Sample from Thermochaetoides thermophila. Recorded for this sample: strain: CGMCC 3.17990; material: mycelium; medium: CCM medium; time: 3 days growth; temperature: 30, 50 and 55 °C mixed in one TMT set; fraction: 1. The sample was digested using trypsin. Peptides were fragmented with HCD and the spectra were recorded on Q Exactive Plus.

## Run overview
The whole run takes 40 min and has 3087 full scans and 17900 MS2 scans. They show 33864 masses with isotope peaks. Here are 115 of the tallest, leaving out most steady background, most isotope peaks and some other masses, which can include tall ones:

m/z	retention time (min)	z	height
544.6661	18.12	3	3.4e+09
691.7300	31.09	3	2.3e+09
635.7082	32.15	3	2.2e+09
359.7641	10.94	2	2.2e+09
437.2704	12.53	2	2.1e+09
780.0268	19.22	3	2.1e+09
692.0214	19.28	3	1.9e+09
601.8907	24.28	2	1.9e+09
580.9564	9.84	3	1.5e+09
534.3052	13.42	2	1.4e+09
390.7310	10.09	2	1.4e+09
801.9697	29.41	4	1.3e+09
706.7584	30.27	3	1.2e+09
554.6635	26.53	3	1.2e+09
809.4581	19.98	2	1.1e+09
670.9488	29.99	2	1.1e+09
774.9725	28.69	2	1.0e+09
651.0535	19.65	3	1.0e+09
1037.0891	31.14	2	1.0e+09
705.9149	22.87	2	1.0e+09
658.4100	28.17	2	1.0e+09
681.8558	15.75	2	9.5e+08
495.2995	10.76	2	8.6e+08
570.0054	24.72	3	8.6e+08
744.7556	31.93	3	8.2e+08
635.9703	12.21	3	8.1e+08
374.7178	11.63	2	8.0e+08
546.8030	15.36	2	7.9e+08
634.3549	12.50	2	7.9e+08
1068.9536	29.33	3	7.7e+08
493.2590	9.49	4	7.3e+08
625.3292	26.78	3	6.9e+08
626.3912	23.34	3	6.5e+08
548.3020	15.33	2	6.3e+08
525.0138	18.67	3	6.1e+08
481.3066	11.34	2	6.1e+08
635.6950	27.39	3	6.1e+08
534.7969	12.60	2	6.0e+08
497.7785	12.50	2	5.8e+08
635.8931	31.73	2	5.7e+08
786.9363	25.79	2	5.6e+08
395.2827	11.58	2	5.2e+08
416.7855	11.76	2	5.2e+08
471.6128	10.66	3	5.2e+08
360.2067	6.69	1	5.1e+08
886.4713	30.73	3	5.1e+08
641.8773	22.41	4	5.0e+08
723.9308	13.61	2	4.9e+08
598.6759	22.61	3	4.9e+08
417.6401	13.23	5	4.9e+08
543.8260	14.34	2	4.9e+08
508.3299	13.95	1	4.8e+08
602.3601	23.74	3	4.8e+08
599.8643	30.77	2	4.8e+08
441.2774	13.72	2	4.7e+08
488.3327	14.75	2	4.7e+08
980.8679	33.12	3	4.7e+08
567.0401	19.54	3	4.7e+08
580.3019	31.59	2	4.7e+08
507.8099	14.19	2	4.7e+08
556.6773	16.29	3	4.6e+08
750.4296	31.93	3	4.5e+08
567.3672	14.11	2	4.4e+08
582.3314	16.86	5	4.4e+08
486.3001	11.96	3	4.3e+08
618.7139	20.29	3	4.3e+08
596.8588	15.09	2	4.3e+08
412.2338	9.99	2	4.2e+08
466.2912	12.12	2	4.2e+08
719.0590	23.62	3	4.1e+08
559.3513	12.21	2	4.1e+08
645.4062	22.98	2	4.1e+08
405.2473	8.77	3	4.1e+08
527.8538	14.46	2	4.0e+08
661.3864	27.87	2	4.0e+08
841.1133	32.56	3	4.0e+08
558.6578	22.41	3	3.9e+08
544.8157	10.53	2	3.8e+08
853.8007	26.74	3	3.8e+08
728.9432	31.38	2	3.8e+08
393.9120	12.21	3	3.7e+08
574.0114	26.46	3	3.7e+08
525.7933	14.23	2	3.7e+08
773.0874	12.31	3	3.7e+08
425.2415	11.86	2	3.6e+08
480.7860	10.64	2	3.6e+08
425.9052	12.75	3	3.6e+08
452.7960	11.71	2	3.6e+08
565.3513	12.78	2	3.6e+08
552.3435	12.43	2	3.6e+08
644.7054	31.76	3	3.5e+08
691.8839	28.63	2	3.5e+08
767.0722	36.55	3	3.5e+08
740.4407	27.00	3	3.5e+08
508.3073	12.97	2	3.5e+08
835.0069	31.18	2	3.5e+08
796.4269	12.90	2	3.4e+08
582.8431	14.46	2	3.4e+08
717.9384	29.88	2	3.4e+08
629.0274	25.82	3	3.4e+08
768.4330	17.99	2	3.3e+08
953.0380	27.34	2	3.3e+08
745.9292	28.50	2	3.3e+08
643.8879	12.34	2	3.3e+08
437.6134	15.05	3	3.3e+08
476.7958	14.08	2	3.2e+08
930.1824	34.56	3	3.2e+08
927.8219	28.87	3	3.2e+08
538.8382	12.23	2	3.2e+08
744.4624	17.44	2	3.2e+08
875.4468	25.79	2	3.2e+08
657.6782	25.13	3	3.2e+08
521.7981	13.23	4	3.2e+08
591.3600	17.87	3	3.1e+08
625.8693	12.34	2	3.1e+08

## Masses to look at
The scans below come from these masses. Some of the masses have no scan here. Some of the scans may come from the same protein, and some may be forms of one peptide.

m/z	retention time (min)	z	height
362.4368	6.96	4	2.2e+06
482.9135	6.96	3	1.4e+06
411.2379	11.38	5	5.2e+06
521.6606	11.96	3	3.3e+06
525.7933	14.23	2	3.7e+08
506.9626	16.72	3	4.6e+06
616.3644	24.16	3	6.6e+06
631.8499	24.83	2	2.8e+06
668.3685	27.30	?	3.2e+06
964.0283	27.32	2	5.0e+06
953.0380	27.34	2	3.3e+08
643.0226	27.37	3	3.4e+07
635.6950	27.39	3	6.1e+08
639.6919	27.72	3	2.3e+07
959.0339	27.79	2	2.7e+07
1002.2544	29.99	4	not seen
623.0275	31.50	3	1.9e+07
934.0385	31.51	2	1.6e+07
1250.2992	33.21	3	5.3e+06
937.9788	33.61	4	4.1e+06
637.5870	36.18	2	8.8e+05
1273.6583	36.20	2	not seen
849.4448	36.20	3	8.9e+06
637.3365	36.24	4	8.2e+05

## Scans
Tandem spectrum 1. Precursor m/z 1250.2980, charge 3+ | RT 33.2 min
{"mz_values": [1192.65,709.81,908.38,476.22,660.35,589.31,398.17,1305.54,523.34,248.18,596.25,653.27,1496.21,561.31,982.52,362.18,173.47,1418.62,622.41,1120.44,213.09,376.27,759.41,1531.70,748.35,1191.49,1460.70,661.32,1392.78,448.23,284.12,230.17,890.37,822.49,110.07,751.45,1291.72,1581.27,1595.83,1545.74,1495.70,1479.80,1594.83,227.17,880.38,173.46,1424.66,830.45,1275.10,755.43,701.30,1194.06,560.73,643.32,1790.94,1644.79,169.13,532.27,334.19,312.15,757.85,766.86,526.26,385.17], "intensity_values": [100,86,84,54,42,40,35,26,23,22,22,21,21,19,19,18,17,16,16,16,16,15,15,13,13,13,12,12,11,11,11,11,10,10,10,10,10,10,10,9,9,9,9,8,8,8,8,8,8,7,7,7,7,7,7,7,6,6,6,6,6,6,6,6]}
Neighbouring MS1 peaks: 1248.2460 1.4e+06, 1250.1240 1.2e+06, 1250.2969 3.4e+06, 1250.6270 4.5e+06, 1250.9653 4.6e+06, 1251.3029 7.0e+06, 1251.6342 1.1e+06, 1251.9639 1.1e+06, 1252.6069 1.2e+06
Shortlist:
- [+229.1629]-AC[+57.0215]AESC[+57.0215]PDANILIISNPVN[+0.9840]STVPIC[+57.0215]AEVFK[+229.1629] | 85%
Interpreted peaks: int. PD = 213.09, int. IL = 227.17, whole tag = 230.17, int. PDA = 284.12, int. PVN[+0.9840] = 312.15, y1 = 376.27, int. PDAN = 398.17, y2 = 523.34, b3 = 532.27, y3 = 622.41, b4 = 661.32, b5 = 748.35, y4 = 751.45, y5 = 822.49, a6 = 880.38, b6-H2O = 890.37, b6 = 908.38, y6 = 982.52, b9 = 1191.49, y8 = 1192.65, y9 = 1291.72, b10 = 1305.54, y10 = 1392.78, b11 = 1418.62, y11 = 1479.80, b12 = 1531.70, y12 = 1594.83, y12 M+1 = 1595.83, b13 = 1644.79, y14 = 1790.94

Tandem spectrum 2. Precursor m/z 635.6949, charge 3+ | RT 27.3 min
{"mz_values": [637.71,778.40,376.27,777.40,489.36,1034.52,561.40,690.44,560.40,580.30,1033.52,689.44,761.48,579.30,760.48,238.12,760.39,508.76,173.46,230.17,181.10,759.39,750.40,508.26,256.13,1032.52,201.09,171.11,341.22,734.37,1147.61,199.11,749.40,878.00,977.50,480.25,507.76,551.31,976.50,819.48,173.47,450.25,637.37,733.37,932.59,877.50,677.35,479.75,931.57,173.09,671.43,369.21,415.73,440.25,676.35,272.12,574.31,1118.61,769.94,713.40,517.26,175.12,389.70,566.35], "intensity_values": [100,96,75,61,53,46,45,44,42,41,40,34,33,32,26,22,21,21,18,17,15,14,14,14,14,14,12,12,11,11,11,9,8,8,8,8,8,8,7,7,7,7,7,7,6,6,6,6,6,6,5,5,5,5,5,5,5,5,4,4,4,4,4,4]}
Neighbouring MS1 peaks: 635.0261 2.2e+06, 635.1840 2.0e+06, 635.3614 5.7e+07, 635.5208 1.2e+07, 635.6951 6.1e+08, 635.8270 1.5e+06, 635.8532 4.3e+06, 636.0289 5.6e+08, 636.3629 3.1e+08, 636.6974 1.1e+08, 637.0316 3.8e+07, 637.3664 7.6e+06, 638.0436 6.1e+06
Shortlist:
- [+229.1629]-GYEPTPTGLAEALK[+229.1629] | 99%
Interpreted peaks: whole tag = 230.17, int. PTG-H2O = 238.12, int. PTG = 256.13, int. AEA = 272.12, int. PTGL = 369.21, y1 = 376.27, int. PTGLA = 440.25, b2 = 450.25, y2 = 489.36, a3 = 551.31, y3 = 560.40, b3 = 579.30, y4-H2O = 671.43, b4 = 676.35, y4 = 689.44, a5 = 749.40, b5-H2O = 759.39, y5 = 760.48, b5 = 777.40, b8 = 1032.52

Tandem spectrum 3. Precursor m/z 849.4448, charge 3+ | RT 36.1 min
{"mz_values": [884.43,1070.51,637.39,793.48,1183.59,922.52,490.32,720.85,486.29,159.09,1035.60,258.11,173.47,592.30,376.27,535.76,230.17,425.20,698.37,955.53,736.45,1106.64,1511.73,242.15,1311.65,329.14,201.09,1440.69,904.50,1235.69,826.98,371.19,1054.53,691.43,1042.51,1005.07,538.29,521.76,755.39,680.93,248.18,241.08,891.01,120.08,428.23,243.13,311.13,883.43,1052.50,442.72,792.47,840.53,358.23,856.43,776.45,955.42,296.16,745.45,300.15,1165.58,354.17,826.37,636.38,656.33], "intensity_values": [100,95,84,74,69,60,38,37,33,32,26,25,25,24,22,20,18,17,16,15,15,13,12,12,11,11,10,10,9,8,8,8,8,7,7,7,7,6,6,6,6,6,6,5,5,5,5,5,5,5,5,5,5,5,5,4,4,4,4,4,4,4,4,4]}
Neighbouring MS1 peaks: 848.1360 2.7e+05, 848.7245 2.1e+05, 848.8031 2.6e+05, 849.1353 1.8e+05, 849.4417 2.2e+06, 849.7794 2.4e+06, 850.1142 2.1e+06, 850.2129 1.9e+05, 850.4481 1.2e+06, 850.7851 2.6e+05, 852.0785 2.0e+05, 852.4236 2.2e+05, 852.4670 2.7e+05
Shortlist:
- [+229.1629]-QQPN[+0.9840]GEWLQEAIEGVFNK[+229.1629] | 98%
Interpreted peaks: immonium F = 120.08, immonium W = 159.09, int. EA = 201.09, whole tag = 230.17, int. LQ = 242.15, int. IE = 243.13, int. QE = 258.11, int. IEG = 300.15, int. QEA-H2O = 311.13, int. QEA = 329.14, b1 = 358.23, int. LQE = 371.19, y1 = 376.27, int. WLQ = 428.23, b2 = 486.29, y2 = 490.32, y3 = 637.39, b4 = 698.37, y4 = 736.45, b5 = 755.39, y5-NH3 = 776.45, y5 = 793.48, a6 = 856.43, b6 = 884.43, y6-H2O = 904.50, y6 = 922.52, y7 = 1035.60, a7 = 1042.51, b7-H2O = 1052.50, b7 = 1070.51, y8 = 1106.64, b8-H2O = 1165.58, b8 = 1183.59, y9 = 1235.69, b9 = 1311.65, b10 = 1440.69, b11 = 1511.73

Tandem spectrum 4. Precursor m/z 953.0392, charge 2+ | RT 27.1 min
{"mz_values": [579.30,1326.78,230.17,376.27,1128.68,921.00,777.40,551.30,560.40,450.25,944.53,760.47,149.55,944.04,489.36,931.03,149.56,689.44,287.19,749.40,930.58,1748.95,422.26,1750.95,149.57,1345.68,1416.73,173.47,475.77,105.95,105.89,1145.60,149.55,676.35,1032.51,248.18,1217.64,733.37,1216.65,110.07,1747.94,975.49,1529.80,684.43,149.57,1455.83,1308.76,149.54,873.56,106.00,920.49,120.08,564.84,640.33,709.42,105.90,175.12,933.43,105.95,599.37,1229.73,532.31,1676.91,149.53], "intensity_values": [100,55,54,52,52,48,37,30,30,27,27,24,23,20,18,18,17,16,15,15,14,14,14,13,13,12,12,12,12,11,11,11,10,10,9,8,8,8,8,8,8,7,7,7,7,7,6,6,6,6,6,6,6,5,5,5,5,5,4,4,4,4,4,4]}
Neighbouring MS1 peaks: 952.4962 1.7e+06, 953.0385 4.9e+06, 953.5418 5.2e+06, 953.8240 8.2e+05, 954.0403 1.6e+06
Same neutral mass as scan 2, in a different charge state and at about the same time. Shared peaks include scan 2's b4, b5, b8, y1, y2, y3, y4 and y5.
Shortlist:
- [+229.1629]-GYEPTPTGLAEALK[+229.1629] | 99%
Interpreted peaks: whole tag = 230.17, b1 = 287.19, y1 = 376.27, a2 = 422.26, b2 = 450.25, y2 = 489.36, a3 = 551.30, y3 = 560.40, y9++ = 564.84, b3 = 579.30, b4 = 676.35, y4 = 689.44, a5 = 749.40, y5 = 760.47, b5 = 777.40, y6 = 873.56, y7 = 930.58, precursor-H2O++ = 944.04, precursor-H2O++ M+1 = 944.53, b7 = 975.49, b8 = 1032.51, y9 = 1128.68, b9 = 1145.60, b10 = 1216.65, b10 M+1 = 1217.64, y10 = 1229.73, y11-H2O = 1308.76, y11 = 1326.78, b11 = 1345.68, b12 = 1416.73, y12 = 1455.83, b13 = 1529.80

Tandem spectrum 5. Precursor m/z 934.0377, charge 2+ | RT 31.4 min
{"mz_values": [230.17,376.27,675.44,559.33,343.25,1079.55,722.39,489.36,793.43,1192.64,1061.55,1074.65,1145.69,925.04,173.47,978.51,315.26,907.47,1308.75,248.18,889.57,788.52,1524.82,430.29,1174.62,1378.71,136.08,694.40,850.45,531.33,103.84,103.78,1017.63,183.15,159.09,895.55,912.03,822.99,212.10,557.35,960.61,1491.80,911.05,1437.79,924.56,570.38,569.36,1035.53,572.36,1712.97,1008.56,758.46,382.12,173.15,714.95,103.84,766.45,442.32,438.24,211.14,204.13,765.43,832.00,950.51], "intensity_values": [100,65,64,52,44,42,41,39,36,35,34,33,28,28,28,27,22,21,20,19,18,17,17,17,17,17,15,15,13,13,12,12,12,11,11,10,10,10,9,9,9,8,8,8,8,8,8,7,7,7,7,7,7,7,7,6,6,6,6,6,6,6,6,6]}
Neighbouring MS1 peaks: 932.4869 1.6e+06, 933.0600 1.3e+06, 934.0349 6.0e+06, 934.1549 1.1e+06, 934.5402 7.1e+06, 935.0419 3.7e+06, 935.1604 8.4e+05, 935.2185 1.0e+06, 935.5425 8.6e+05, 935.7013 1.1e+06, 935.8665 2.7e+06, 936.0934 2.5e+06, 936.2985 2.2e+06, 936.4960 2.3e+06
Shortlist:
- [+229.1629]-LSEYAGGATIWLK[+229.1629] | 99%
Interpreted peaks: immonium Y = 136.08, immonium W = 159.09, whole tag = 230.17, a1 = 315.26, b1 = 343.25, y1 = 376.27, b2 = 430.29, y2 = 489.36, a3 = 531.33, b3 = 559.33, y3 = 675.44, a4 = 694.40, b4 = 722.39, a5 = 765.43, y4 = 788.52, b5 = 793.43, b6 = 850.45, y5 = 889.57, b7 = 907.47, precursor-H2O++ = 925.04, a8 = 950.51, y6 = 960.61, b8 = 978.51, y7 = 1017.63, b9-H2O = 1061.55, y8 = 1074.65, b9 = 1079.55, y9 = 1145.69, b10-H2O = 1174.62, b10 = 1192.64, y10 = 1308.75, b11 = 1378.71, y11 = 1437.79, b12 = 1491.80, y12 = 1524.82

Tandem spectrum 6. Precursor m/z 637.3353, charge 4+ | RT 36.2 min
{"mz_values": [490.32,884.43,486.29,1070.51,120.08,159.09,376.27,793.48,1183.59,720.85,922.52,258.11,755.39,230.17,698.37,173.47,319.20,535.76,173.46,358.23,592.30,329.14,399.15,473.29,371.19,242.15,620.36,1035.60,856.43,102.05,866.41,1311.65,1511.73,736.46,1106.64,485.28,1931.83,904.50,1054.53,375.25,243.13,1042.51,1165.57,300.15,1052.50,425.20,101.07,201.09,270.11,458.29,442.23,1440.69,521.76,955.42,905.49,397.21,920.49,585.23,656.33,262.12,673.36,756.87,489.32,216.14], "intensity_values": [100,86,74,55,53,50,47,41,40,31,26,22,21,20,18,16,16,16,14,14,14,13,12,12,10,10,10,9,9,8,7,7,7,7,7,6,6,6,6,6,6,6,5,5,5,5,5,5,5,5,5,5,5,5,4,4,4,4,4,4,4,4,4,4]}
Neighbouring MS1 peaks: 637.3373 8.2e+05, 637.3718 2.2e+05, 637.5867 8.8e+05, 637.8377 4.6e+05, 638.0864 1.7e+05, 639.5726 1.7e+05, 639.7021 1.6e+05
Same neutral mass as scan 3, in a different charge state and at about the same time. The peaks in common include that scan's b11, y1, y2, y4, y5, y6, y7 and y8.
Shortlist:
- [+229.1629]-QQPN[+0.9840]GEWLQEAIEGVFNK[+229.1629] | 98%
Interpreted peaks: immonium Q = 101.07, immonium E = 102.05, immonium F = 120.08, immonium W = 159.09, int. EA = 201.09, whole tag = 230.17, int. LQ = 242.15, int. IE = 243.13, int. QE = 258.11, int. FN = 262.12, int. PN[+0.9840]G = 270.11, int. IEG = 300.15, y3++ = 319.20, int. QEA = 329.14, b1 = 358.23, int. LQE = 371.19, y1 = 376.27, int. PN[+0.9840]GE = 399.15, int. LQEA = 442.23, a2 = 458.29, y2-NH3 = 473.29, b2 = 486.29, y2 = 490.32, int. PN[+0.9840]GEW = 585.23, y3-NH3 = 620.36, y10-H2O++ = 673.36, b4 = 698.37, y4 = 736.46, b5 = 755.39, y5 = 793.48, a6 = 856.43, b6-H2O = 866.41, b6 = 884.43, y6-H2O = 904.50, y6-NH3 = 905.49, y6 = 922.52, y7 = 1035.60, a7 = 1042.51, b7-H2O = 1052.50, b7 = 1070.51, y8 = 1106.64, b8-H2O = 1165.57, b8 = 1183.59, b9 = 1311.65, b10 = 1440.69, b11 = 1511.73

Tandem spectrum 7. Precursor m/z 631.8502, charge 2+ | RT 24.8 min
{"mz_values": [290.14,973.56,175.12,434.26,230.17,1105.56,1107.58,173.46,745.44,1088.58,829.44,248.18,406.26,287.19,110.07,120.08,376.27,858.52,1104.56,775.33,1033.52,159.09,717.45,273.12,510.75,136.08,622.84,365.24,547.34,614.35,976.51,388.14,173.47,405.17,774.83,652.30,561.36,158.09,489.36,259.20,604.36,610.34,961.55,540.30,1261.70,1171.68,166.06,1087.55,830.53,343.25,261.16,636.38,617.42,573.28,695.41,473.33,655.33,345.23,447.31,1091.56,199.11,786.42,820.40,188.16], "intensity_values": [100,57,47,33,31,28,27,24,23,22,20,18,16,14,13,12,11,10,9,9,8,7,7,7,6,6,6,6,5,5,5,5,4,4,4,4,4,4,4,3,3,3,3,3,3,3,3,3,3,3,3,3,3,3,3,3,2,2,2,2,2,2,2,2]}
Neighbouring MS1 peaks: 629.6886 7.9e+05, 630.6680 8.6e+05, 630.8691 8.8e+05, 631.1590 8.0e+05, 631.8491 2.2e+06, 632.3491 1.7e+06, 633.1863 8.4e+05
Shortlist:
- [+229.1629]-GFPTLIDDR | 99%
Interpreted peaks: immonium F = 120.08, y1-NH3 = 158.09, y1 = 175.12, int. PT = 199.11, whole tag = 230.17, a1 = 259.20, y2-NH3 = 273.12, b1 = 287.19, y2 = 290.14, y3-NH3 = 388.14, y3 = 405.17, a2 = 406.26, b2 = 434.26, int. PTLID = 540.30, b4-H2O = 614.35, precursor-H2O++ = 622.84, int. PTLIDD = 655.33, a5 = 717.45, b5 = 745.44, y7 = 829.44, a6 = 830.53, b6 = 858.52, b7 = 973.56, y8 = 976.51, b8 = 1088.58

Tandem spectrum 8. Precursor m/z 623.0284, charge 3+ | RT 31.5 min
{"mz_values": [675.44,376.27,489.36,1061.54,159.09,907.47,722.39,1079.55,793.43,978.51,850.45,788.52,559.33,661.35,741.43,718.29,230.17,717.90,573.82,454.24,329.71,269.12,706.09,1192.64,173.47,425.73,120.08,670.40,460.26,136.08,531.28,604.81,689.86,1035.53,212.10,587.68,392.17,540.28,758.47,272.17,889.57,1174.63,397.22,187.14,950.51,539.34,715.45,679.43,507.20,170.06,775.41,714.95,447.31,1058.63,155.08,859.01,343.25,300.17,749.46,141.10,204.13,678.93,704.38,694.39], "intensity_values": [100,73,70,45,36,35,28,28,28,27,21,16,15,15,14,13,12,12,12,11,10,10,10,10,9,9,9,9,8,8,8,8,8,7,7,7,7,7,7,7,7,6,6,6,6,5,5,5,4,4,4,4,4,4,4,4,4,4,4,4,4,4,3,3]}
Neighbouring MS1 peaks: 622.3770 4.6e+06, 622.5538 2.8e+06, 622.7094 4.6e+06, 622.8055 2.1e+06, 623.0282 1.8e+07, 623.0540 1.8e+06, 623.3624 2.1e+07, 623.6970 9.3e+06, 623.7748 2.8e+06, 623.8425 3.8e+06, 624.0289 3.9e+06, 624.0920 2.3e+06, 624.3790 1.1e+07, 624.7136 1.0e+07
The same neutral mass as scan 5, in a different charge state and at about the same time. Recurring here: scan 5's b8, b9, b10, y1, y2, y3, y4 and y5.
Shortlist:
- [+229.1629]-LSEYAGGATIWLK[+229.1629] | 99%
Interpreted peaks: immonium Y = 136.08, immonium W = 159.09, whole tag = 230.17, int. IW-CO = 272.17, int. IW = 300.17, y3-NH3++ = 329.71, b1 = 343.25, y1 = 376.27, y2 = 489.36, b3 = 559.33, y3 = 675.44, a4 = 694.39, b4-H2O = 704.38, b4 = 722.39, b5-H2O = 775.41, y4 = 788.52, b5 = 793.43, b6 = 850.45, y5 = 889.57, b7 = 907.47, a8 = 950.51, b8 = 978.51, b9-H2O = 1061.54, b9 = 1079.55, b10-H2O = 1174.63, b10 = 1192.64

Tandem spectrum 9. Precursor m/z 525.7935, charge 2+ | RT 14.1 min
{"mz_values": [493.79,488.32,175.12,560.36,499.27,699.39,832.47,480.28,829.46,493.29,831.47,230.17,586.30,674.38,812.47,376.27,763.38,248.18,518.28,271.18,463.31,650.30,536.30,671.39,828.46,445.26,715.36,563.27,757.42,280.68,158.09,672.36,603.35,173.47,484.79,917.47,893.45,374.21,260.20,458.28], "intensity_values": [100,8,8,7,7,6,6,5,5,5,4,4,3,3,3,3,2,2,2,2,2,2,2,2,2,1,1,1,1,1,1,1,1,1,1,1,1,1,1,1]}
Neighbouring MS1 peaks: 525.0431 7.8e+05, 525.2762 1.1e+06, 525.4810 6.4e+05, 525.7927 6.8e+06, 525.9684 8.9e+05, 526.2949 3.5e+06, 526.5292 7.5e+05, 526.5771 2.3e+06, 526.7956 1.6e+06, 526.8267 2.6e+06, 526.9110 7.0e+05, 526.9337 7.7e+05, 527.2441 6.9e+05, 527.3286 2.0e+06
Shortlist:
- [+229.1629]-M[+15.9949]ADSILR | 80%
- [+229.1629]-M[+15.9949]ADSLLR | 10%
Interpreted peaks, assuming the first: y1-NH3 = 158.09, y1 = 175.12, whole tag = 230.17, y2-NH3 = 271.18, y4 = 488.32, precursor-CH4SO++ = 493.79, b3-CH4SO = 499.27, b3 = 563.27, b4-CH4SO = 586.30, y5 = 603.35, b4 = 650.30, y6 = 674.38, b5-CH4SO = 699.39, b5 = 763.38, b6-CH4SO = 812.47

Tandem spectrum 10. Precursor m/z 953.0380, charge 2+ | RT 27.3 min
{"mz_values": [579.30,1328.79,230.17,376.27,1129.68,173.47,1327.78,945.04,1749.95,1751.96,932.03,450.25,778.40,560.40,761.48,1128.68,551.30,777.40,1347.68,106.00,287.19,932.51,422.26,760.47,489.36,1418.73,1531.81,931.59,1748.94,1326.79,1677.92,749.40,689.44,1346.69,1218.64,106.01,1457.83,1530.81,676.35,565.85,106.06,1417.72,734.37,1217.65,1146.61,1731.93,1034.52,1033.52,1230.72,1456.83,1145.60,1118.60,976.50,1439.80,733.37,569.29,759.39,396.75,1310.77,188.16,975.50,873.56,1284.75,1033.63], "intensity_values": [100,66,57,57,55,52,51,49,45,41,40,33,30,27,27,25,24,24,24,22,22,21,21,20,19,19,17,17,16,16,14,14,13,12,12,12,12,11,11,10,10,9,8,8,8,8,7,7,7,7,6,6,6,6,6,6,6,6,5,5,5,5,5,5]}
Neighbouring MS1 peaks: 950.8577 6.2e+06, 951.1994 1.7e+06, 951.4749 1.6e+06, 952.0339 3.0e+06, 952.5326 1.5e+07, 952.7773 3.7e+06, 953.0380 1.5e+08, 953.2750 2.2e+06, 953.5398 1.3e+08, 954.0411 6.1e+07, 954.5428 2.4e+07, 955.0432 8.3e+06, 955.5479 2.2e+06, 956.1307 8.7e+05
The same neutral mass as scan 2, at another charge and at about the same time. Recurring here: that scan's b3, b4, b5, y1, y2, y3, y4 and y5.
Shortlist:
- [+229.1629]-GYEPTPTGLAEALK[+229.1629] | 99%
Interpreted peaks: whole tag = 230.17, b1 = 287.19, y1 = 376.27, a2 = 422.26, b2 = 450.25, y2 = 489.36, a3 = 551.30, y3 = 560.40, int. PTGLAE = 569.29, b3 = 579.30, b4 = 676.35, y4 = 689.44, a5 = 749.40, b5-H2O = 759.39, y5 = 760.47, b5 = 777.40, y6 = 873.56, b7 = 975.50, b7 M+1 = 976.50, y9 = 1128.68, b9 = 1145.60, b9 M+1 = 1146.61, y11 = 1326.79

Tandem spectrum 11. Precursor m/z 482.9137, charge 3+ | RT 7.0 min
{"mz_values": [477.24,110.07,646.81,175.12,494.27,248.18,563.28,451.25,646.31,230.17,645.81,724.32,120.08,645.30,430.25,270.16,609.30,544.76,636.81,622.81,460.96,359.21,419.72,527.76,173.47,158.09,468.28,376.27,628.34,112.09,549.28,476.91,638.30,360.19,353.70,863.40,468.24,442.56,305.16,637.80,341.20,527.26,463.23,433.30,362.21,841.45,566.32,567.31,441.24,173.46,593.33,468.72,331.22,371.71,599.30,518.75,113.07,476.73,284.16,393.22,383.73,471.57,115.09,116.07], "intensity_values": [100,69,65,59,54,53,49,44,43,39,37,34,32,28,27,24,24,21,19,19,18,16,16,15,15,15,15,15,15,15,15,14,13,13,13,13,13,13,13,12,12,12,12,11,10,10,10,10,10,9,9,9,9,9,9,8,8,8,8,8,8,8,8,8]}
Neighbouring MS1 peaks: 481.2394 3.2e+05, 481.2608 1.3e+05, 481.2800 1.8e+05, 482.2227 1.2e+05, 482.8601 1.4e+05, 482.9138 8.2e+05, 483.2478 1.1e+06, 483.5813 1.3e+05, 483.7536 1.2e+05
Shortlist:
- [+229.1629]-EAHRDDTAFR | 99%
Interpreted peaks: immonium H = 110.07, immonium R-NH3 = 112.09, immonium F = 120.08, y1-NH3 = 158.09, y1 = 175.12, whole tag = 230.17, b3++ = 284.16, a1 = 331.22, b4-NH3++ = 353.70, b1 = 359.21, b4++ = 362.21, y3 = 393.22, b5++ = 419.72, b2 = 430.25, b6-NH3++ = 468.72, precursor-H2O+++ = 476.91, b6++ = 477.24, y4 = 494.27, b7-H2O++ = 518.75, b7++ = 527.76, y9++ = 544.76, b8++ = 563.28, b3 = 567.31, y5 = 609.30, b9++ = 636.81, y6 = 724.32, y7-NH3 = 863.40

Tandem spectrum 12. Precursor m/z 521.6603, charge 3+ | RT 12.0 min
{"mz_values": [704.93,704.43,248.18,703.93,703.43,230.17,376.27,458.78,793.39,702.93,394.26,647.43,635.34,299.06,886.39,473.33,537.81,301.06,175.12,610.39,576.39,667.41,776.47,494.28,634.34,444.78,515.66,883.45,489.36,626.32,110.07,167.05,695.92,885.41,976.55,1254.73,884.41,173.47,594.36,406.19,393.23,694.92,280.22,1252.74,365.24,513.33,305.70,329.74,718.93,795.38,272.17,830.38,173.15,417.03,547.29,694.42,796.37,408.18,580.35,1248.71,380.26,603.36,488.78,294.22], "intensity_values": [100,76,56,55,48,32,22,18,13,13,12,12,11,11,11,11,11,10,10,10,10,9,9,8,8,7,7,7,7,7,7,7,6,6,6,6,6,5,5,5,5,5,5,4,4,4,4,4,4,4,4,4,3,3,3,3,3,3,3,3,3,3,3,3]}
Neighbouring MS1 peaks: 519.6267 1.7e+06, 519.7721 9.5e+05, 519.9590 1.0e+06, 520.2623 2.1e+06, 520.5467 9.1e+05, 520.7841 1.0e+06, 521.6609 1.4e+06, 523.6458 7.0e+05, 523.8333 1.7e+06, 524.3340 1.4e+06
Shortlist:
- [+229.1629]-K[+229.1629]AEEASLK[+229.1629] | 99%
Interpreted peaks: whole tag = 230.17, b1++ = 294.22, b2++ = 329.74, y1 = 376.27, b3++ = 394.26, b4++ = 458.78, y7++ = 488.78, y2 = 489.36, precursor-H2O+++ = 515.66, b6++ = 537.81, y3 = 576.39, b7++ = 594.36, y4 = 647.43, y5 = 776.47, y7 = 976.55

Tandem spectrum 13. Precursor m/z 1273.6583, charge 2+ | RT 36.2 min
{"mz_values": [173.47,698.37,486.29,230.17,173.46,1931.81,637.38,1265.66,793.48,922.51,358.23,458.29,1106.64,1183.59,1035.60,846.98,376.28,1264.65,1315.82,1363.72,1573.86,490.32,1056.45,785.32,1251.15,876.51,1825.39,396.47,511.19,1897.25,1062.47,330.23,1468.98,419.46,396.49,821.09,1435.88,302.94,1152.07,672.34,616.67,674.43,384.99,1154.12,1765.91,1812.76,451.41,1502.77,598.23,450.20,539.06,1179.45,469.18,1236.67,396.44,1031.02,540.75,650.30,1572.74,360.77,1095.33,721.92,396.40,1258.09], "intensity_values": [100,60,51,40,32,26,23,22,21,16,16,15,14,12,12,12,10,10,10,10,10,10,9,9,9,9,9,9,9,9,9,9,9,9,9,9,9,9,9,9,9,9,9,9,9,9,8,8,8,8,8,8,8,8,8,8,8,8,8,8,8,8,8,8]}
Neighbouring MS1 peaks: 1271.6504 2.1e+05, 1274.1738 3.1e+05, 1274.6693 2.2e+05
Same neutral mass as scan 6, at another charge and at about the same time. Recurring here: that scan's b4, b8, y1, y2, y5, y6, y7 and y8.
Shortlist:
- [+229.1629]-QQPN[+0.9840]GEWLQEAIEGVFNK[+229.1629] | 90%
Interpreted peaks: whole tag = 230.17, a1 = 330.23, b1 = 358.23, y1 = 376.28, a2 = 458.29, b2 = 486.29, y2 = 490.32, y3 = 637.38, b4 = 698.37, y5 = 793.48, y6 = 922.51, y16++ = 1031.02, y7 = 1035.60, y8 = 1106.64, b8 = 1183.59, precursor-H2O++ = 1264.65

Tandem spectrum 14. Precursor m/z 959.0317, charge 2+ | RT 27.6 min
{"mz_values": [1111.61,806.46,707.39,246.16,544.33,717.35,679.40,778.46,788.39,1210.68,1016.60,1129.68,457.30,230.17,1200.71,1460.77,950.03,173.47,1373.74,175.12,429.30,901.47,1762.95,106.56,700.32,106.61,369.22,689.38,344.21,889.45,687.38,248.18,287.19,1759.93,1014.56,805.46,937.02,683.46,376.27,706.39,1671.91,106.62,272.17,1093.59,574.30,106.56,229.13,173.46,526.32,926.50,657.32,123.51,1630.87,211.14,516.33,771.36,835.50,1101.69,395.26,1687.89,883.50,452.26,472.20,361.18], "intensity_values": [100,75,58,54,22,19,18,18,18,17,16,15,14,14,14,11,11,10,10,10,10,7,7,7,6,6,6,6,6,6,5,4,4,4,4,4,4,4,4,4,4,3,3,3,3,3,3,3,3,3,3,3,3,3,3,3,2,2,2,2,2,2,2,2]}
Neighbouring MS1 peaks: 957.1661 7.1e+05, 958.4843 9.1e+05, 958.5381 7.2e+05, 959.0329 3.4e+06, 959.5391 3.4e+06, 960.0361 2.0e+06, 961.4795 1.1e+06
Shortlist:
- [+229.1629]-GGLSYVPLIAPATSDAR | 99%
Interpreted peaks: y1 = 175.12, int. PL = 211.14, y2-NH3 = 229.13, whole tag = 230.17, y2 = 246.16, b1 = 287.19, b2 = 344.21, y3 = 361.18, int. PLIA = 395.26, a3 = 429.30, b3 = 457.30, int. PATSD = 472.20, a4 = 516.33, b4-H2O = 526.32, b4 = 544.33, a5 = 679.40, b5-H2O = 689.38, y7-NH3 = 700.32, b5 = 707.39, y7 = 717.35, y8-NH3 = 771.36, a6 = 778.46, y8 = 788.39, b6 = 806.46, y9 = 901.47, precursor-H2O++ = 950.03, y10 = 1014.56, b8 = 1016.60, y11-H2O = 1093.59, a9 = 1101.69, y11 = 1111.61, b9 = 1129.68, b10 = 1200.71, y12 = 1210.68, y13 = 1373.74, y14 = 1460.77, y16 = 1630.87, b15 = 1671.91

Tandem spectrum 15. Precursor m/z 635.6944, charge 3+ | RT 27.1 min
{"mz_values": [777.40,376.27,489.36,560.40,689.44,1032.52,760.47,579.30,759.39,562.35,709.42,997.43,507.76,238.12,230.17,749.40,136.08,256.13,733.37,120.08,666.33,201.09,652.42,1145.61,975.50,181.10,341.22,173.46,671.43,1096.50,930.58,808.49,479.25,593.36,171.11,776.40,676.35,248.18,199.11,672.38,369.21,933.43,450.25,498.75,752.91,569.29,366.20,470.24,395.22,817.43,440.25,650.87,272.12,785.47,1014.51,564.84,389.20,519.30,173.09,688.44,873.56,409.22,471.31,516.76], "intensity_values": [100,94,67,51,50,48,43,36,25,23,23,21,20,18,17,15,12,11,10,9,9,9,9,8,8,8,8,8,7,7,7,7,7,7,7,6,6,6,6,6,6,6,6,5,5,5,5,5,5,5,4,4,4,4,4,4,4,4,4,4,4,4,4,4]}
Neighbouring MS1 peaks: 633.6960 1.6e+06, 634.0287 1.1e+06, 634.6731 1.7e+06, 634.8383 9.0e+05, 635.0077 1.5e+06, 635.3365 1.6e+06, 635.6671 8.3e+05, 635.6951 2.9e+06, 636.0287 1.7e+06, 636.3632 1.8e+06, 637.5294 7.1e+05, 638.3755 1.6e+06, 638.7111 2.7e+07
The same neutral mass as scan 10, at another charge and at about the same time. Shared peaks include scan 10's b7, b9, y1, y2, y3, y4, y5 and y6.
Shortlist:
- [+229.1629]-GYEPTPTGLAEALK[+229.1629] | 99%
Interpreted peaks: immonium Y = 136.08, int. GL = 171.11, int. AE-CO = 173.09, int. PT-H2O = 181.10, int. PT = 199.11, int. AE = 201.09, whole tag = 230.17, int. PTG-H2O = 238.12, int. PTG = 256.13, int. AEA = 272.12, int. PTGL = 369.21, y1 = 376.27, int. PTGLA = 440.25, b2 = 450.25, y2 = 489.36, y3 = 560.40, y9++ = 564.84, int. PTGLAE = 569.29, b3 = 579.30, y4-H2O = 671.43, b4 = 676.35, y4 = 689.44, a5 = 749.40, b5-H2O = 759.39, y5 = 760.47, b5 = 777.40, y6 = 873.56, y7 = 930.58, b7 = 975.50, b8-H2O = 1014.51, b8 = 1032.52, b9 = 1145.61

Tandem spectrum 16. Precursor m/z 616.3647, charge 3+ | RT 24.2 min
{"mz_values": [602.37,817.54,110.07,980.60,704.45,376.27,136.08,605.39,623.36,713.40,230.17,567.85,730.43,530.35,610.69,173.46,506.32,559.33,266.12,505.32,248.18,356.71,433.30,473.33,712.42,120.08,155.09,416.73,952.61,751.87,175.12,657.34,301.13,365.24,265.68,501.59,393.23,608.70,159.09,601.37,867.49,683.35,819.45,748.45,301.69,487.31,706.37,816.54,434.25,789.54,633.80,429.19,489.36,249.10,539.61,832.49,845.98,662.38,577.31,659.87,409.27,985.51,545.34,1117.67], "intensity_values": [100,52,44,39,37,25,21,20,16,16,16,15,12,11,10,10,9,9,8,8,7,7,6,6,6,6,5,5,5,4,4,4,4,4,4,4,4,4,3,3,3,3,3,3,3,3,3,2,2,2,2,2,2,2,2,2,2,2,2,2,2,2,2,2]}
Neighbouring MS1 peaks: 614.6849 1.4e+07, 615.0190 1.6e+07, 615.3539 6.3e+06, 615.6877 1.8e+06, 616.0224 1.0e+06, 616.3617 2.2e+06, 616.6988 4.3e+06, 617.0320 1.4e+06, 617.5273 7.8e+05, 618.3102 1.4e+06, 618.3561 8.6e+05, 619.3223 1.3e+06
Shortlist:
- [+229.1629]-YLVVLYHQPEK[+229.1629] | 99%
Interpreted peaks: immonium H = 110.07, immonium Y = 136.08, whole tag = 230.17, int. HQ = 266.12, int. YH = 301.13, y3++ = 301.69, y4-H2O++ = 356.71, a1 = 365.24, y1 = 376.27, b1 = 393.23, int. YHQ = 429.19, y5++ = 434.25, y2-H2O = 487.31, y2 = 505.32, b2 = 506.32, b7++ = 559.33, y3 = 602.37, b3 = 605.39, precursor-NH3+++ = 610.69, b8++ = 623.36, y9-H2O++ = 662.38, b4 = 704.45, y4-H2O = 712.42, y4-NH3 = 713.40, y4 = 730.43, a5 = 789.54, b5 = 817.54, y5 = 867.49, a6 = 952.61, b6 = 980.60, b7 = 1117.67

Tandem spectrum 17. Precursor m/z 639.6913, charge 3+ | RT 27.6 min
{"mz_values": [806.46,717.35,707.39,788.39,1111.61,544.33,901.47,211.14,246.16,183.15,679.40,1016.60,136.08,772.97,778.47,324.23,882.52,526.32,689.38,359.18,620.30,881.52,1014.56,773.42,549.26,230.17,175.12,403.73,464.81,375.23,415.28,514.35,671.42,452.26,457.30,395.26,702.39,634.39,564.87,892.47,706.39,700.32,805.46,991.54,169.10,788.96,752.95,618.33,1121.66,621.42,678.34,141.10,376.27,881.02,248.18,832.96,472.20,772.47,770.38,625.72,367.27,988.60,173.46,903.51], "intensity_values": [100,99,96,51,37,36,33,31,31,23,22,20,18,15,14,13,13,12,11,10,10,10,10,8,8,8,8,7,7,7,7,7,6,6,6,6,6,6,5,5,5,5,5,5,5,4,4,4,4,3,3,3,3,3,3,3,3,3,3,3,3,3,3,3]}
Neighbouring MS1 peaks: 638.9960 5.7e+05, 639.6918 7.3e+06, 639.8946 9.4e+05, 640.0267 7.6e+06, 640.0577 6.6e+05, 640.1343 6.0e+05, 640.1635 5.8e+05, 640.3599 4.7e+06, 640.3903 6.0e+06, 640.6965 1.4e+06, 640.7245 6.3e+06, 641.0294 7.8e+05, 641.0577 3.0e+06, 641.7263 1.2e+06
Same neutral mass as scan 14, in a different charge state and at about the same time. Recurring here: scan 14's b8, y1, y2, y7, y8, y9, y10 and y11.
Shortlist:
- [+229.1629]-GGLSYVPLIAPATSDAR | 99%
Interpreted peaks: immonium Y = 136.08, int. AP-CO = 141.10, int. AP = 169.10, y1 = 175.12, int. PL-CO = 183.15, int. PL = 211.14, whole tag = 230.17, y2 = 246.16, int. PLI = 324.23, y7++ = 359.18, int. PLIA = 395.26, b3 = 457.30, int. PATSD = 472.20, b4-H2O = 526.32, b4 = 544.33, y5 = 549.26, y6 = 620.30, a5 = 679.40, b5-H2O = 689.38, y7-NH3 = 700.32, b5 = 707.39, y7 = 717.35, y8-H2O = 770.38, a6 = 778.47, y8 = 788.39, b6 = 806.46, y9 = 901.47, b7 = 903.51, a8 = 988.60, y10 = 1014.56, b8 = 1016.60, y11 = 1111.61
Probably co-isolated: [+229.1629]-IK[+229.1629]EVVTLTSDLSR, charge 3, m/z 640.39; its peaks: y3 = 375.23, y6 = 678.34, y8 = 892.47, y9 = 991.54

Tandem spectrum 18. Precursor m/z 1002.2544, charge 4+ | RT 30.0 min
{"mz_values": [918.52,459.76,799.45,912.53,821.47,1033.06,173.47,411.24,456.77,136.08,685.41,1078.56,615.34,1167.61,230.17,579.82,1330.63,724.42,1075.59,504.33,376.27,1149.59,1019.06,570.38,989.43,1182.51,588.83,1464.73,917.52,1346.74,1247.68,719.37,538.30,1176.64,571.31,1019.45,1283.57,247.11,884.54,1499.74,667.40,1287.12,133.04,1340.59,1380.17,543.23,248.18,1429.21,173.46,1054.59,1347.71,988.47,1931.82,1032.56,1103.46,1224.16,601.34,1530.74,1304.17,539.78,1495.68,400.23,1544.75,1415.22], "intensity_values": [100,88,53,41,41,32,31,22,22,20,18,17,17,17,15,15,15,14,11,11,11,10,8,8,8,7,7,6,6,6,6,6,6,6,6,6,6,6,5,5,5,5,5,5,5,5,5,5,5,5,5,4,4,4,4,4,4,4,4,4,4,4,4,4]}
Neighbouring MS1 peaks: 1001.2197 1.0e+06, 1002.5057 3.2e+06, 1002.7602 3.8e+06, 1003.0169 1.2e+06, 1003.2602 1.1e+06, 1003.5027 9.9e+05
Shortlist:
- [+229.1629]-GVALDNIYTAVSGGC[+57.0215]K[+229.1629]PGDLC[+57.0215]SYAC[+57.0215]PPGYQK[+229.1629] | 99%
Interpreted peaks: immonium C(cam) = 133.04, immonium Y = 136.08, whole tag = 230.17, y1 = 376.27, y5++ = 411.24, y6++ = 459.76, y2 = 504.33, y7++ = 539.78, b4 = 570.38, y3 = 667.40, b5 = 685.41, y4 = 724.42, b6 = 799.45, y5 = 821.47, a7 = 884.54, b7 = 912.53, y6 = 918.52, b16++ = 1033.06, b8 = 1075.59, y7 = 1078.56, y8 = 1149.59, b19++ = 1167.61, b9 = 1176.64, b20++ = 1224.16, b10 = 1247.68, y19++ = 1287.12, b21++ = 1304.17, y20++ = 1330.63, b11 = 1346.74, y21++ = 1380.17, b23++ = 1429.21, b24++ = 1464.73, b25++ = 1544.75

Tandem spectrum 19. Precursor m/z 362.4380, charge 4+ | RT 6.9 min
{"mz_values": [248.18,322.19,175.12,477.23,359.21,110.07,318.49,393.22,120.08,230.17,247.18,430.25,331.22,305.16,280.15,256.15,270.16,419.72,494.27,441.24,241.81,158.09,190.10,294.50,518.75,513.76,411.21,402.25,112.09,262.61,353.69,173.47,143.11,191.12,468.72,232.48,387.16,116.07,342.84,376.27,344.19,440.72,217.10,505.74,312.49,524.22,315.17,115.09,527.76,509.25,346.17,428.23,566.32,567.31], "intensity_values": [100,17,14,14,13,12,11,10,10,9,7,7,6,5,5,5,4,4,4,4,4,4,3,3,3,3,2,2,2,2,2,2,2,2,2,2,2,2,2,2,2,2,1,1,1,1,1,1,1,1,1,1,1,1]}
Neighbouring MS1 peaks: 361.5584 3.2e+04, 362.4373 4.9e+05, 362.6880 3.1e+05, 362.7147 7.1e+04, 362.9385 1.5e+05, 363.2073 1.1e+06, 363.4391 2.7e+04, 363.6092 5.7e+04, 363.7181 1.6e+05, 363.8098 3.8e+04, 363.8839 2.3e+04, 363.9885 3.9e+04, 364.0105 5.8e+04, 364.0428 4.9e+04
Same neutral mass as scan 11, at another charge and at about the same time. The peaks in common include scan 11's b2, b3, b5++, b6++, b7++, y1, y3 and y4.
Shortlist:
- [+229.1629]-EAHRDDTAFR | 99%
Interpreted peaks: immonium H = 110.07, immonium R-NH3 = 112.09, immonium F = 120.08, y1-NH3 = 158.09, y1 = 175.12, whole tag = 230.17, b4+++ = 241.81, b5+++ = 280.15, y2-NH3 = 305.16, b6+++ = 318.49, y2 = 322.19, a1 = 331.22, b4-NH3++ = 353.69, b1 = 359.21, int. RDD = 387.16, y3 = 393.22, a2 = 402.25, b5-NH3++ = 411.21, b5++ = 419.72, b2 = 430.25, y7++ = 440.72, b6-NH3++ = 468.72, b6++ = 477.23, y4 = 494.27, y8++ = 509.25, b7-H2O++ = 518.75, int. HRDD = 524.22, b7++ = 527.76, b3 = 567.31

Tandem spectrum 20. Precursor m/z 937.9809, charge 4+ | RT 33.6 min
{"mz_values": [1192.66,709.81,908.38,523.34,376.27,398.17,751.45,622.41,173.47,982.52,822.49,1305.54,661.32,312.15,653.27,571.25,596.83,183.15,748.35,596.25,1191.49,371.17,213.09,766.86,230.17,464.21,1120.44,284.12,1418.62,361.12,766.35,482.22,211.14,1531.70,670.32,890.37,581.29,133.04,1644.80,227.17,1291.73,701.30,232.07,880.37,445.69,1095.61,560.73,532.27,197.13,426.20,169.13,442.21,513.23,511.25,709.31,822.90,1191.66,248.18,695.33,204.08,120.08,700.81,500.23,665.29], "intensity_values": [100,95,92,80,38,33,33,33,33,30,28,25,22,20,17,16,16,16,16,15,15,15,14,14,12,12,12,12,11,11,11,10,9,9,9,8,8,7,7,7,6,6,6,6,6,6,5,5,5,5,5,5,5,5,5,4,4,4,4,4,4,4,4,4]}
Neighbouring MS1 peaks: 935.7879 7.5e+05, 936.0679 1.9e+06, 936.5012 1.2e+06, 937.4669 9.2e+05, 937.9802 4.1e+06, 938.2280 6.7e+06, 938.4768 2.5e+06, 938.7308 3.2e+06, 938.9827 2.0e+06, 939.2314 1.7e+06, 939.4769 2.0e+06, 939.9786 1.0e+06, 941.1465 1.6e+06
Shortlist:
- [+229.1629]-AC[+57.0215]AESC[+57.0215]PDANILIISNPVNSTVPIC[+57.0215]AEVFK[+229.1629] isolated at M+1 | 50%
- [+229.1629]-AC[+57.0215]AESC[+57.0215]PDANILIISN[+0.9840]PVNSTVPIC[+57.0215]AEVFK[+229.1629] | 25%
- [+229.1629]-AC[+57.0215]AESC[+57.0215]PDANILIISNPVN[+0.9840]STVPIC[+57.0215]AEVFK[+229.1629] | 25%
Interpreted peaks, assuming the first: immonium F = 120.08, immonium C(cam) = 133.04, int. PV-CO = 169.13, int. PI-CO = 183.15, int. PV = 197.13, int. C[+57.0215]A-CO = 204.08, int. PI = 211.14, int. PD = 213.09, int. IL = 227.17, whole tag = 230.17, int. C[+57.0215]A = 232.07, int. PDA = 284.12, int. C[+57.0215]AE = 361.12, int. PIC[+57.0215] = 371.17, y1 = 376.27, int. PDAN = 398.17, int. PIC[+57.0215]A = 442.21, int. PDANI = 511.25, y2 = 523.34, b3 = 532.27, int. PIC[+57.0215]AE = 571.25, y8++ = 596.83, y3 = 622.41, b4 = 661.32, int. PIC[+57.0215]AEV = 670.32, b5 = 748.35, y4 = 751.45, y5 = 822.49, b6-H2O = 890.37, b6 = 908.38, y6 = 982.52, y7 = 1095.61, b9 = 1191.49, y8 = 1192.66, y9 = 1291.73, b10 = 1305.54, b11 = 1418.62, b12 = 1531.70, b13 = 1644.80

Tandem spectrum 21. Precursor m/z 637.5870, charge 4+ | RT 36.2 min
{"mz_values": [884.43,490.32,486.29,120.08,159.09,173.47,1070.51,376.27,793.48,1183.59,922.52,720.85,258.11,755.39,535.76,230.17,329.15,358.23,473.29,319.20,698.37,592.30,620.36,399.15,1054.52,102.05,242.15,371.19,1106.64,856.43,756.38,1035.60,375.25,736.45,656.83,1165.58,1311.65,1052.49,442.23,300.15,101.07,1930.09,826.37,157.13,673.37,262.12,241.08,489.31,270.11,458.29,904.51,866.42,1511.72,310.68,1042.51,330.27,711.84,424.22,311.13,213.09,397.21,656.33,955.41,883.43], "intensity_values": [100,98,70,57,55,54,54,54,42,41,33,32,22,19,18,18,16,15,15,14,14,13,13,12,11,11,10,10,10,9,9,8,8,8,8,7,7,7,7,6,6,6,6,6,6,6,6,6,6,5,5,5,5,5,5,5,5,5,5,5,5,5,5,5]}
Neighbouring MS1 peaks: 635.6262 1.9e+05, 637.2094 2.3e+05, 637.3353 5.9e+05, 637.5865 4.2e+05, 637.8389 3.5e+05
Shortlist:
- [+229.1629]-QQPN[+0.9840]GEWLQEAIEGVFNK[+229.1629] isolated at M+1 | 90%
Interpreted peaks: immonium Q = 101.07, immonium E = 102.05, immonium F = 120.08, immonium W = 159.09, int. PN[+0.9840] = 213.09, whole tag = 230.17, int. LQ = 242.15, int. QE = 258.11, int. FN = 262.12, int. PN[+0.9840]G = 270.11, int. IEG = 300.15, y3-NH3++ = 310.68, int. QEA-H2O = 311.13, y3++ = 319.20, int. QEA = 329.15, b1 = 358.23, int. LQE = 371.19, y1 = 376.27, int. PN[+0.9840]GE = 399.15, int. LQEA = 442.23, a2 = 458.29, y2-NH3 = 473.29, b2 = 486.29, y2 = 490.32, y3-NH3 = 620.36, y10-H2O++ = 673.37, b4 = 698.37, y4 = 736.45, b5 = 755.39, y5 = 793.48, a6 = 856.43, b6-H2O = 866.42, b6 = 884.43, y6-H2O = 904.51, y6 = 922.52, y7 = 1035.60, a7 = 1042.51, b7-H2O = 1052.49, b7 = 1070.51, y8 = 1106.64, b8-H2O = 1165.58, b8 = 1183.59, b9 = 1311.65, b11 = 1511.72

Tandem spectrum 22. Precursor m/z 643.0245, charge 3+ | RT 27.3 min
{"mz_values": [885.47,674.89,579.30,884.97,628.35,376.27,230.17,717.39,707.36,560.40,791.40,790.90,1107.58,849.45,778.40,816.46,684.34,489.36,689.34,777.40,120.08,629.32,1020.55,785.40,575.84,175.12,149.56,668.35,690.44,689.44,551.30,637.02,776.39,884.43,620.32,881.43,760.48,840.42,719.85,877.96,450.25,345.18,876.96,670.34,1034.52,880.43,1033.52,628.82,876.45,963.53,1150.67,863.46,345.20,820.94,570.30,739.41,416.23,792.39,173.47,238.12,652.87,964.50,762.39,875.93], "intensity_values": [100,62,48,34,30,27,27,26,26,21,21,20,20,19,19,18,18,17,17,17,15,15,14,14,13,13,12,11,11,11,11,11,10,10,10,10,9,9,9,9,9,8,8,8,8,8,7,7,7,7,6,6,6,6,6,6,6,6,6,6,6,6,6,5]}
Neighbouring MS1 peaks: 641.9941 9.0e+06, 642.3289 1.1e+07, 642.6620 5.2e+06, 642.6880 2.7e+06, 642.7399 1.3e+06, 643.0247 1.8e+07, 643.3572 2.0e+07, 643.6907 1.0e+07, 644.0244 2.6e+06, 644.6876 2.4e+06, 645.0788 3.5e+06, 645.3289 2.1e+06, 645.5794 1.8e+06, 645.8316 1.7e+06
Shortlist: no reliable match

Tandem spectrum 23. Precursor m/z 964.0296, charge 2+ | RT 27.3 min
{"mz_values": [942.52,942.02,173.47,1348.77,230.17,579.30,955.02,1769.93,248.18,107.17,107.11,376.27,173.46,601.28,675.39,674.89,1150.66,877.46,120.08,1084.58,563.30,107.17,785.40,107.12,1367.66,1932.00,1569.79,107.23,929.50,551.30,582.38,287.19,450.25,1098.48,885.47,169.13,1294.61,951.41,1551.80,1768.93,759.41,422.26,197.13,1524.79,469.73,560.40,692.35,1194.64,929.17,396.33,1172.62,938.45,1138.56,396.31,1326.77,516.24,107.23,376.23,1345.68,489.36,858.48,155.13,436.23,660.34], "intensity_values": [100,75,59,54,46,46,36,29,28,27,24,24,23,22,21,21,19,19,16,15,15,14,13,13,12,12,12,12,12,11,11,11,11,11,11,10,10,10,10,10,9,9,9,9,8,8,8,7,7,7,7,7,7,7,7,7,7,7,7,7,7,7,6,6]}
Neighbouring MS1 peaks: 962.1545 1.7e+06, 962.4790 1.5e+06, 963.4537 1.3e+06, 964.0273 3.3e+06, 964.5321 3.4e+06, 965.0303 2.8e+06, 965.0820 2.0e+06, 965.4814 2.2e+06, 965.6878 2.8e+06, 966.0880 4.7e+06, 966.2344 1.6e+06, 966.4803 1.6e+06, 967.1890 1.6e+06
Relative to scan 4, this peptide measures about 21.98 Da heavier. The peaks in common include that scan's b1, b2, b3, y1, y2 and y3. Moved by the same mass: scan 4's b11 to 1367.66, b13 to 1551.80, y9 to 1150.66, y11 to 1348.77.
Shortlist:
- [+229.1629]-GYEPTPTGLAEALK[+229.1629] + a sodium ion in place of a proton (+21.982 Da) (site open) | 90%
Interpreted peaks: whole tag = 230.17, b1 = 287.19, y1 = 376.27, a2 = 422.26, b2 = 450.25, y2 = 489.36, a3 = 551.30, y3 = 560.40, b3 = 579.30, y11++ = 674.89, y11++ M+1 = 675.39, precursor-H2O++ = 955.02, y9 = 1150.66, y11 = 1348.77, b11 = 1367.66, b13 = 1551.80

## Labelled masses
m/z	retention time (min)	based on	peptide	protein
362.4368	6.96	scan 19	[+229.1629]-EAHRDDTAFR	Pre-mRNA-splicing factor SYF2 (G0S5N3)
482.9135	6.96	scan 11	[+229.1629]-EAHRDDTAFR	Pre-mRNA-splicing factor SYF2 (G0S5N3)
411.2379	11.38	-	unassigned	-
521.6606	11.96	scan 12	[+229.1629]-K[+229.1629]AEEASLK[+229.1629]	Pre-mRNA-splicing factor SYF2 (G0S5N3)
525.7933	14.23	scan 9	[+229.1629]-M[+15.9949]ADSILR (I or L uncertain)	Malate dehydrogenase (G0S4Z3)
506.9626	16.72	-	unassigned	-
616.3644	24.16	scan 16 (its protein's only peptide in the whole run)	[+229.1629]-YLVVLYHQPEK[+229.1629]	RRM domain-containing protein (G0SBR3) (rests on one peptide)
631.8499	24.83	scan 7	[+229.1629]-GFPTLIDDR	Terpene cyclase/mutase family member (G0S783)
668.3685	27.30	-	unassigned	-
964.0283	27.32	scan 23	[+229.1629]-GYEPTPTGLAEALK[+229.1629] + a sodium ion in place of a proton (+21.982 Da) (site open)	Malate dehydrogenase (G0S4Z3)
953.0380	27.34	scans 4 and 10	[+229.1629]-GYEPTPTGLAEALK[+229.1629]	Malate dehydrogenase (G0S4Z3)
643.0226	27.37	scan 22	unassigned	-
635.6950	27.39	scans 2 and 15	[+229.1629]-GYEPTPTGLAEALK[+229.1629]	Malate dehydrogenase (G0S4Z3)
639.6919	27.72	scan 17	[+229.1629]-GGLSYVPLIAPATSDAR	Tryptophan synthase (G0RYU7)
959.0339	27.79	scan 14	[+229.1629]-GGLSYVPLIAPATSDAR	Tryptophan synthase (G0RYU7)
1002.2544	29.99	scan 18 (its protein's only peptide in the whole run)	[+229.1629]-GVALDNIYTAVSGGC[+57.0215]K[+229.1629]PGDLC[+57.0215]SYAC[+57.0215]PPGYQK[+229.1629]	Uncharacterized protein (G0S0A3) (rests on one peptide)
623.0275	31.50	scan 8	[+229.1629]-LSEYAGGATIWLK[+229.1629]	Tryptophan synthase (G0RYU7)
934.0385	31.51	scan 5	[+229.1629]-LSEYAGGATIWLK[+229.1629]	Tryptophan synthase (G0RYU7)
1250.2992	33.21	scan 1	[+229.1629]-AC[+57.0215]AESC[+57.0215]PDANILIISNPVN[+0.9840]STVPIC[+57.0215]AEVFK[+229.1629]	Malate dehydrogenase (G0S4Z3)
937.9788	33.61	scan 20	[+229.1629]-AC[+57.0215]AESC[+57.0215]PDANILIISNPVNSTVPIC[+57.0215]AEVFK[+229.1629] isolated at M+1 (uncertain)	Malate dehydrogenase (G0S4Z3)
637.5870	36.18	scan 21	[+229.1629]-QQPN[+0.9840]GEWLQEAIEGVFNK[+229.1629] isolated at M+1	Terpene cyclase/mutase family member (G0S783)
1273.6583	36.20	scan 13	[+229.1629]-QQPN[+0.9840]GEWLQEAIEGVFNK[+229.1629]	Terpene cyclase/mutase family member (G0S783)
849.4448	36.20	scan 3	[+229.1629]-QQPN[+0.9840]GEWLQEAIEGVFNK[+229.1629]	Terpene cyclase/mutase family member (G0S783)
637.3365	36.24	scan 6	[+229.1629]-QQPN[+0.9840]GEWLQEAIEGVFNK[+229.1629]	Terpene cyclase/mutase family member (G0S783)

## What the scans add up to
- Scans 1, 2, 4, 9, 10, 15, 20 and 23: 3 peptides of Malate dehydrogenase (CTHT_0032190, G0S4Z3, Chaetomium thermophilum). These scans cover residues 74-87, 123-152 and 251-257 of its 336 residues.
- Scans 3, 6, 7, 13 and 21: 2 peptides of Terpene cyclase/mutase family member (CTHT_0027770, G0S783, Chaetomium thermophilum). These scans cover residues 502-510 and 708-725 of its 758 residues.
- Scans 5, 8, 14 and 17: 2 peptides of Tryptophan synthase (CTHT_0000630, G0RYU7, Chaetomium thermophilum). These scans cover residues 146-162 and 365-377 of its 704 residues.
- Scans 11, 12 and 19: 2 peptides of Pre-mRNA-splicing factor SYF2 (CTHT_0024880, G0S5N3, Chaetomium thermophilum). These scans cover residues 170-179 and 268-275 of its 326 residues.